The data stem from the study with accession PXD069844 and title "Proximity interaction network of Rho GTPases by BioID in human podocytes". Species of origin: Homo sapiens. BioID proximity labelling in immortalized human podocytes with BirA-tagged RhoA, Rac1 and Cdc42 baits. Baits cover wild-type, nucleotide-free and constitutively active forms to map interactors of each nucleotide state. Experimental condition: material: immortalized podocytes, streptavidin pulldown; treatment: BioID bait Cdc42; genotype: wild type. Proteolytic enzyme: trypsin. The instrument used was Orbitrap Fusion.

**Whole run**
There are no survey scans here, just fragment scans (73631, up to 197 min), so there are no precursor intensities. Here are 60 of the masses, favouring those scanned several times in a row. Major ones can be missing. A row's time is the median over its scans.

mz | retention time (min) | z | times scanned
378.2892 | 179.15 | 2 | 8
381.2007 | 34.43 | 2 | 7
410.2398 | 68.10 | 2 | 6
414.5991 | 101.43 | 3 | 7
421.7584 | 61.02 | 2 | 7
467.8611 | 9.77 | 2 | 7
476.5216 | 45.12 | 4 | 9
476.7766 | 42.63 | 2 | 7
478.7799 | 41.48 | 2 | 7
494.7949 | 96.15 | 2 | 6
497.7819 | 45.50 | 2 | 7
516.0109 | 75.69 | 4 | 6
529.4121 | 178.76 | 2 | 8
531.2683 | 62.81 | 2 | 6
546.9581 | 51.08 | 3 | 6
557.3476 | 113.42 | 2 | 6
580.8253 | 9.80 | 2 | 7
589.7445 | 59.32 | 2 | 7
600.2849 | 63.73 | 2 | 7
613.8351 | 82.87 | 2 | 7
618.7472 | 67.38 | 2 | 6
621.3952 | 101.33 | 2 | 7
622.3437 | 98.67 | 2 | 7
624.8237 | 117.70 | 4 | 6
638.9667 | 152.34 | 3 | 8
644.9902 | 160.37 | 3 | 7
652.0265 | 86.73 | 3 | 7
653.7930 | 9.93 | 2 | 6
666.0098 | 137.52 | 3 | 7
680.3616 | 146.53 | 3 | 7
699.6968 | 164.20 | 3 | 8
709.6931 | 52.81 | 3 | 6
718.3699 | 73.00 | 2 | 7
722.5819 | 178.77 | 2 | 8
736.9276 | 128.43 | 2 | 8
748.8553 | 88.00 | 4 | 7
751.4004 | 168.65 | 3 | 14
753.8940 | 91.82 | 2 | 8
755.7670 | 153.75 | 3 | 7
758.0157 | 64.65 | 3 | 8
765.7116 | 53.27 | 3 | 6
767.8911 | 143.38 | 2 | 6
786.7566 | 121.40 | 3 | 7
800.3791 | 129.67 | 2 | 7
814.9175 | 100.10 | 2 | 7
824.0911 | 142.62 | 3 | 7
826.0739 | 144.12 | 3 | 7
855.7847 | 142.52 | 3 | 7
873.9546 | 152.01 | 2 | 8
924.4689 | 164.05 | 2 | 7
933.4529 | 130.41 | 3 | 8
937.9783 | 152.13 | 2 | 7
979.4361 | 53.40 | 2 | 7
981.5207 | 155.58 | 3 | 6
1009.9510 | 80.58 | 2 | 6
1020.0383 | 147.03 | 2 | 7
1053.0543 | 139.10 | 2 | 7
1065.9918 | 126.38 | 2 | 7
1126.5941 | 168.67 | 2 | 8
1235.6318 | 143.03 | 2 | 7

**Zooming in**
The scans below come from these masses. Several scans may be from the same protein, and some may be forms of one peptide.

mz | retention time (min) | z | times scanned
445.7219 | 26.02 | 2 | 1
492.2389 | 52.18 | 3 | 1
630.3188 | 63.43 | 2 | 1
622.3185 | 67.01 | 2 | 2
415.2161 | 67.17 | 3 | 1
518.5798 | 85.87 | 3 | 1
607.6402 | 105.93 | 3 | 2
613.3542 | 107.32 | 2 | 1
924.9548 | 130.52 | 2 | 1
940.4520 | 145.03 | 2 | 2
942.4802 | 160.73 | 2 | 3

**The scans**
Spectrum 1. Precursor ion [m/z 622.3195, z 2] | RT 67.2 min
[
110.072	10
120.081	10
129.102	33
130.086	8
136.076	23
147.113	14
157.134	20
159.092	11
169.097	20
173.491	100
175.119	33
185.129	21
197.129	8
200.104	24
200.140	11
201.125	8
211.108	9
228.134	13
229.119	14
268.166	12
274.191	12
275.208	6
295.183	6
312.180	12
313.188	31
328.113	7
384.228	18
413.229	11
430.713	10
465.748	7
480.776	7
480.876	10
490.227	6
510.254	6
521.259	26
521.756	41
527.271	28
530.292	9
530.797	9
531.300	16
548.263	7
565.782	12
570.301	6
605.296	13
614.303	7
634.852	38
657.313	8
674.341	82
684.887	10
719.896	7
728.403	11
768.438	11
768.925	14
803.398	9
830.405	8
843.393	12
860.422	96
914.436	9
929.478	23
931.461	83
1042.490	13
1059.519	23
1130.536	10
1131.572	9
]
Rank 1: LAQAWFNTHR, very high, 99%
Protein: PAT complex subunit CCDC47 (CCDC47, Q96A33)
Explained peaks: {"110.072": "immonium H", "120.081": "immonium F", "157.134": "a2", "159.092": "immonium W", "175.119": "y1", "185.129": "b2", "200.104": "internal-AQ", "312.180": "y2", "313.188": "b3", "384.228": "b4", "413.229": "y3", "430.713": "y6++", "521.259": "y8-H2O++", "521.756": "y8-NH3++", "527.271": "y4", "565.782": "y9++", "570.301": "b5", "657.313": "y5-NH3", "674.341": "y5", "843.393": "y6-NH3", "860.422": "y6", "914.436": "y7-NH3", "931.461": "y7", "1042.490": "y8-NH3", "1059.519": "y8"}

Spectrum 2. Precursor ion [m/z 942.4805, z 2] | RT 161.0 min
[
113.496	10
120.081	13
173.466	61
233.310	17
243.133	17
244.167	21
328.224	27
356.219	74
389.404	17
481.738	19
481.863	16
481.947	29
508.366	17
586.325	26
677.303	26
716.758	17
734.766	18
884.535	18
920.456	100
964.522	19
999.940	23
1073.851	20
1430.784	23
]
Rank 1: (+27.99)-TLLFTFNVPGSGNTYPK, very low, 35%; alternatively something else, moderate, 65%
Protein: PAT complex subunit CCDC47 (CCDC47, Q96A33), if the peptide is right
Explained peaks: {"120.081": "immonium F", "243.133": "b2", "244.167": "y2", "328.224": "a3", "356.219": "b3", "586.325": "b5-H2O", "920.456": "y9", "964.522": "b8"}

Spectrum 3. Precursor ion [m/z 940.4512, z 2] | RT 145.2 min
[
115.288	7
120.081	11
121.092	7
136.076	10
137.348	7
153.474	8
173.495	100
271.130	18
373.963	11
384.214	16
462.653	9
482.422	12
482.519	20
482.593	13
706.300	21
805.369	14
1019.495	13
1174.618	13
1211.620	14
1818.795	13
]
Rank 1: (+27.99)-ELLESNFTLVGDDGTNK, low, 40%; alternatively something else, low, 60%
Protein: PAT complex subunit CCDC47 (CCDC47, Q96A33), if the peptide is right
Explained peaks: {"120.081": "immonium F", "271.130": "b2", "384.214": "b3", "706.300": "y7", "805.369": "y8", "1019.495": "y10", "1174.618": "b10"}

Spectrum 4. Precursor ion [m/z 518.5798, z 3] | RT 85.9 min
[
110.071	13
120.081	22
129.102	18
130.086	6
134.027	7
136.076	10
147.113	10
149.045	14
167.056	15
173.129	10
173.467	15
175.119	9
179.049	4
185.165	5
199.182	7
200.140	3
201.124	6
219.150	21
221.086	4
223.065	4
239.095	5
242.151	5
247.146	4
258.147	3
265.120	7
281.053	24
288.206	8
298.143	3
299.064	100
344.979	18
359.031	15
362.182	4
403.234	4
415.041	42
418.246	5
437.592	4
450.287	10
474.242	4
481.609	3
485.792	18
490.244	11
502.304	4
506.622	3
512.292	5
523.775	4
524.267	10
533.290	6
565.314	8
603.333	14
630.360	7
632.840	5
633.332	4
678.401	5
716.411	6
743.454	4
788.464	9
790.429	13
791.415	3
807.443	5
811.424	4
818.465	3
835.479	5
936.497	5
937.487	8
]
Rank 1: C(+58.01)QSLQEELDFRK, very high, 99%
Protein: Lamin-B2 (LMNB2, Q03252)
Explained peaks: {"120.081": "immonium F", "129.102": "y1-H2O", "130.086": "y1-NH3", "134.027": "a1", "147.113": "y1", "450.287": "y3", "523.775": "y8-H2O++", "524.267": "y8-NH3++", "565.314": "y4", "632.840": "y10++", "678.401": "y5", "807.443": "y6", "936.497": "y7"}

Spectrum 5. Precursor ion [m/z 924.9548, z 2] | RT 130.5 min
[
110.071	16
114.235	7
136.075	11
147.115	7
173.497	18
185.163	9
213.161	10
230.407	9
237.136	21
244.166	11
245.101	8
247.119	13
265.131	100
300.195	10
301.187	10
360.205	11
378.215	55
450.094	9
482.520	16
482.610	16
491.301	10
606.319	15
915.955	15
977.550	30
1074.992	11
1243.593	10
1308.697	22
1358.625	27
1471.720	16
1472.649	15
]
Rank 1: (+27.99)-VHILDTESFETTFGPK, low, 40%; alternatively something else, low, 60%
Protein: Nucleolar GTP-binding protein 2 (GNL2, Q13823), if the peptide is right
Explained peaks: {"110.071": "immonium H", "147.115": "y1", "237.136": "a2", "244.166": "y2", "247.119": "b2-H2O", "265.131": "b2", "301.187": "y3", "360.205": "b3-H2O", "378.215": "b3", "491.301": "b4", "606.319": "b5", "915.955": "parent-H2O++", "1243.593": "y11", "1358.625": "y12", "1471.720": "y13"}

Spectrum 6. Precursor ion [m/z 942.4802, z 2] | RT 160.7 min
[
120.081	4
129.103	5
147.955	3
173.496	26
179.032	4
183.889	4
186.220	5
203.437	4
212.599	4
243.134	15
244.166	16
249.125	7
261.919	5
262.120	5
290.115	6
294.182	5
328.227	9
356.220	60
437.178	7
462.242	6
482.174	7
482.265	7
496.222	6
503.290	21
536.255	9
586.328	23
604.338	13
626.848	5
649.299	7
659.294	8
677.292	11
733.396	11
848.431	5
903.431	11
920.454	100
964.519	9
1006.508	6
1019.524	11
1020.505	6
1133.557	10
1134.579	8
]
Rank 1: (+27.99)-TLLFTFNVPGSGNTYPK, high, 85%; alternatively something else, very low, 15%
Protein: PAT complex subunit CCDC47 (CCDC47, Q96A33)
Explained peaks: {"120.081": "immonium F", "129.103": "y1-H2O", "243.134": "b2", "244.166": "y2", "249.125": "internal-FT", "262.120": "internal-FN", "328.227": "a3", "356.220": "b3", "503.290": "b4", "586.328": "b5-H2O", "604.338": "b5", "733.396": "b6-H2O", "848.431": "b7-NH3", "903.431": "y9-NH3", "920.454": "y9", "964.519": "b8", "1019.524": "y10", "1133.557": "y11"}

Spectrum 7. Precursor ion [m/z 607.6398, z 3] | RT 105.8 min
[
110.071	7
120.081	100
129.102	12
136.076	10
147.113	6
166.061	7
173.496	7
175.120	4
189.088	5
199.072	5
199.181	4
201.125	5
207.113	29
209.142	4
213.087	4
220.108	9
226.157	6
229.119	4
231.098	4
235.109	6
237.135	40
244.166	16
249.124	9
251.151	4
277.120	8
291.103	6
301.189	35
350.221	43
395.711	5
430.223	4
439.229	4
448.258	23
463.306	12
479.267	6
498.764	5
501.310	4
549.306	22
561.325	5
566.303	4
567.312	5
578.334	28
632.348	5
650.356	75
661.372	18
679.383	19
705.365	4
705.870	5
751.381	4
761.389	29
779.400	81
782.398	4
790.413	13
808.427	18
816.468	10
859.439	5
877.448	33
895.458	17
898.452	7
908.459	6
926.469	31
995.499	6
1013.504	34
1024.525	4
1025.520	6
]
Rank 1: VHILDTESFETTFGPK, very high, 99%
Protein: Nucleolar GTP-binding protein 2 (GNL2, Q13823)
Explained peaks: {"110.071": "immonium H", "120.081": "immonium F", "129.102": "y1-H2O", "147.113": "y1", "201.125": "internal-LD-CO", "207.113": "internal-SF-CO", "209.142": "a2", "213.087": "internal-TE-H2O", "226.157": "y2-H2O", "229.119": "internal-LD", "231.098": "internal-TE", "235.109": "internal-SF", "237.135": "b2", "244.166": "y2", "249.124": "internal-TF", "251.151": "internal-HI", "277.120": "internal-FE", "301.189": "y3", "350.221": "b3", "395.711": "b7-H2O++", "439.229": "b8-H2O++", "448.258": "y4", "463.306": "b4", "479.267": "internal-HILD", "549.306": "y5", "578.334": "b5", "632.348": "y6-H2O", "650.356": "y6", "661.372": "b6-H2O", "679.383": "b6", "761.389": "y7-H2O", "779.400": "y7", "790.413": "b7-H2O", "808.427": "b7", "877.448": "b8-H2O", "895.458": "b8", "908.459": "y8-H2O", "926.469": "y8", "995.499": "y9-H2O", "1013.504": "y9", "1024.525": "b9-H2O"}

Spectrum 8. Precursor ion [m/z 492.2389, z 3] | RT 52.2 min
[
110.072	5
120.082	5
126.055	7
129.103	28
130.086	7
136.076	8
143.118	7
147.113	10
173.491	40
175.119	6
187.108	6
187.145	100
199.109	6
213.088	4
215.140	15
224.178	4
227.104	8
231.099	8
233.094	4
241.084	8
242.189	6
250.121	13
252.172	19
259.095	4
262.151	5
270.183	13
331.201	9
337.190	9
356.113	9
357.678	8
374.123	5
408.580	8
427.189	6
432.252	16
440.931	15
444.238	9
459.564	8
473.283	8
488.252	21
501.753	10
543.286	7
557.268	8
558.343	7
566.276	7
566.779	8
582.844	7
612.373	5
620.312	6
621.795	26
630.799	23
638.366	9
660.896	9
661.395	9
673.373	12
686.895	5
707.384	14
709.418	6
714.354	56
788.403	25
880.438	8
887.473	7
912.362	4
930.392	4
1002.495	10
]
Rank 1: TLEEDVDDRAPSK, very high, 99%
Protein: Nucleolar GTP-binding protein 2 (GNL2, Q13823)
Explained peaks: {"129.103": "y1-H2O", "130.086": "y1-NH3", "147.113": "y1", "187.145": "a2", "215.140": "b2", "331.201": "y3", "337.190": "y6++", "356.113": "internal-EED-H2O", "374.123": "internal-EED", "444.238": "y8++", "501.753": "y9++", "557.268": "y10-H2O++", "558.343": "y5", "566.276": "y10++", "566.779": "y10++ 13C", "621.795": "y11-H2O++", "630.799": "y11++", "673.373": "y6", "788.403": "y7", "887.473": "y8", "1002.495": "y9"}

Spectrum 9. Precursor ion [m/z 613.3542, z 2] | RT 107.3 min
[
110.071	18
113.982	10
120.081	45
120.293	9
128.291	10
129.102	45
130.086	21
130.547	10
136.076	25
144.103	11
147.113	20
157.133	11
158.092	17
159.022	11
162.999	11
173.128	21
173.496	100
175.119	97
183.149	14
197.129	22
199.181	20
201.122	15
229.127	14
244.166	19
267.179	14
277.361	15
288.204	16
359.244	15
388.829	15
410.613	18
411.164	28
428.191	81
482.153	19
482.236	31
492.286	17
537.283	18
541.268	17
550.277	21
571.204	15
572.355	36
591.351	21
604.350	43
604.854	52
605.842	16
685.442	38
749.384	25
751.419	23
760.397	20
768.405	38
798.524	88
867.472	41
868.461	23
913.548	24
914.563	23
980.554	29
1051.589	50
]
Rank 1: (+27.99)-RQDLLNVLAR, high, 85%; alternatively something else, very low, 15%
Protein: PAT complex subunit CCDC47 (CCDC47, Q96A33)
Explained peaks: {"158.092": "y1-NH3", "175.119": "y1", "229.127": "y2-NH3", "359.244": "y3", "411.164": "b3-NH3", "428.191": "b3", "541.268": "b4", "572.355": "y5", "604.350": "parent-H2O++", "604.854": "parent-H2O++ 13C", "685.442": "y6", "768.405": "b6", "798.524": "y7", "867.472": "b7", "913.548": "y8", "980.554": "b8", "1051.589": "b9"}

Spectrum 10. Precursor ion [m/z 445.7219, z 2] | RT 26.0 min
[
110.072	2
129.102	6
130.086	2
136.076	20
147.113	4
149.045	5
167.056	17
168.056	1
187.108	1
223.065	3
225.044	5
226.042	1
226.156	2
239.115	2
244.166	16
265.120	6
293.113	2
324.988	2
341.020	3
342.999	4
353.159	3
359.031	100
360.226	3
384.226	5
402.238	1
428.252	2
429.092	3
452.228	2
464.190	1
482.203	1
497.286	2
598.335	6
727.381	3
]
Rank 1: YETHNVK, high, 85%; alternatively something else, very low, 15%
Protein: Nucleolar GTP-binding protein 2 (GNL2, Q13823)
Explained peaks: {"110.072": "immonium H", "129.102": "y1-H2O", "130.086": "y1-NH3", "136.076": "immonium Y", "147.113": "y1", "265.120": "a2", "293.113": "b2", "353.159": "internal-THN", "360.226": "y3", "452.228": "internal-THNV", "482.203": "internal-ETHN", "497.286": "y4", "598.335": "y5", "727.381": "y6"}

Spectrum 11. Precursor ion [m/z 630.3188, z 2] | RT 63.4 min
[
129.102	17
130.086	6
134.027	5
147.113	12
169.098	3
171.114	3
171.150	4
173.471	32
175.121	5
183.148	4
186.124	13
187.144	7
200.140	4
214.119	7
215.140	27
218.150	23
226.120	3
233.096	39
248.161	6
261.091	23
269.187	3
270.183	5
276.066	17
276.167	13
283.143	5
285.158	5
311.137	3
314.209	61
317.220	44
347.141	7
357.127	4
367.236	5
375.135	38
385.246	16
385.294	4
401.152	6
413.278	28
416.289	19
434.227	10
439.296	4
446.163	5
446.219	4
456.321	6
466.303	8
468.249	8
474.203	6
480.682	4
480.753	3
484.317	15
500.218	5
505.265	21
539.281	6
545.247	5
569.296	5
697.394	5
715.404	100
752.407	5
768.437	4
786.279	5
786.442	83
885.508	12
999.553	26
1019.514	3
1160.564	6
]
Rank 1: VC(+58.01)NVAPIAGETK, very high, 99%
Protein: Nucleolar GTP-binding protein 2 (GNL2, Q13823)
Explained peaks: {"129.102": "y1-H2O", "130.086": "y1-NH3", "147.113": "y1", "169.098": "internal-AP", "171.114": "internal-VA", "186.124": "internal-NV-CO", "214.119": "internal-NV", "233.096": "a2", "248.161": "y2", "261.091": "b2", "276.066": "internal-C(+58.01)N", "285.158": "internal-NVA", "347.141": "a3", "357.127": "b3-H2O", "375.135": "b3", "434.227": "y4", "468.249": "internal-PIAGE", "474.203": "b4", "505.265": "y5", "545.247": "b5", "569.296": "internal-PIAGET", "697.394": "y7-H2O", "715.404": "y7", "768.437": "y8-H2O", "786.442": "y8", "885.508": "y9", "999.553": "y10", "1160.564": "y11"}

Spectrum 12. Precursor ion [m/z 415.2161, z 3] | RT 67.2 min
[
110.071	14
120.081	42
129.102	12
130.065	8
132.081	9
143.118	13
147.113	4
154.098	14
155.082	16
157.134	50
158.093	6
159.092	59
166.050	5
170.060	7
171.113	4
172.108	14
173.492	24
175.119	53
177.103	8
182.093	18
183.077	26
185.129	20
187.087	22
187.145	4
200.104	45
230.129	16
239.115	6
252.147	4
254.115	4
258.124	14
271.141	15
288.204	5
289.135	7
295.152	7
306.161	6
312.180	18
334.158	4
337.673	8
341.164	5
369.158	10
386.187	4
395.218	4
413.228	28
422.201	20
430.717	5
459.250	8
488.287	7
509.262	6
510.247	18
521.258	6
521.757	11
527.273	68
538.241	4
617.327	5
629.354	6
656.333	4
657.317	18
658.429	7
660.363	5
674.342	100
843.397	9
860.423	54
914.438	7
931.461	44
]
The same neutral mass as scan 1, at another charge and at about the same time. The peaks in common include that scan's y1, y2, y3, y4, y5, y6, y6++ and y7.
Rank 1: LAQAWFNTHR, very high, 99%
Protein: PAT complex subunit CCDC47 (CCDC47, Q96A33)
Explained peaks: {"110.071": "immonium H", "120.081": "immonium F", "157.134": "a2", "158.093": "y1-NH3", "159.092": "immonium W", "172.108": "internal-AQ-CO", "175.119": "y1", "185.129": "b2", "200.104": "internal-AQ", "230.129": "internal-AW-CO", "239.115": "internal-TH", "258.124": "internal-AW", "271.141": "internal-AQA", "295.152": "y2-NH3", "306.161": "internal-WF-CO", "312.180": "y2", "334.158": "internal-WF", "337.673": "y5++", "386.187": "internal-QAW", "395.218": "y3-H2O", "413.228": "y3", "422.201": "y6-NH3++", "430.717": "y6++", "509.262": "y4-H2O", "510.247": "y4-NH3", "521.258": "y8-H2O++", "527.273": "y4", "656.333": "y5-H2O", "657.317": "y5-NH3", "674.342": "y5", "843.397": "y6-NH3", "860.423": "y6", "914.438": "y7-NH3", "931.461": "y7"}

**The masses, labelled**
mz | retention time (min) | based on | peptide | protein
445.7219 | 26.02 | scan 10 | YETHNVK | GNL2
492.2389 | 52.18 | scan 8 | TLEEDVDDRAPSK | GNL2
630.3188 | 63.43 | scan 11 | VC(+58.01)NVAPIAGETK | GNL2
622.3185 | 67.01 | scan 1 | LAQAWFNTHR | CCDC47
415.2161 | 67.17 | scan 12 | LAQAWFNTHR | CCDC47
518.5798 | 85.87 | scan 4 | C(+58.01)QSLQEELDFRK | LMNB2
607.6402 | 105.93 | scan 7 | VHILDTESFETTFGPK | GNL2
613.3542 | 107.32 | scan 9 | (+27.99)-RQDLLNVLAR | CCDC47
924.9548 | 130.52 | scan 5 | (+27.99)-VHILDTESFETTFGPK (only a guess) | GNL2, if the peptide is right
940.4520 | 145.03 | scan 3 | (+27.99)-ELLESNFTLVGDDGTNK (only a guess) | CCDC47, if the peptide is right
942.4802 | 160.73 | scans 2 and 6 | (+27.99)-TLLFTFNVPGSGNTYPK | CCDC47

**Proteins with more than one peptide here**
- Scans 1, 6, 9 and 12: 3 peptides of PAT complex subunit CCDC47 (CCDC47, Q96A33). These scans cover residues 163-172, 227-236 and 358-374 of its 483 residues. Scans 2 and 3 may belong here too.
- Scans 7, 8, 10 and 11: 4 peptides of Nucleolar GTP-binding protein 2 (GNL2, Q13823). These scans cover residues 132-147, 335-346, 642-654 and 699-705 of its 731 residues. Scan 5 may belong here too.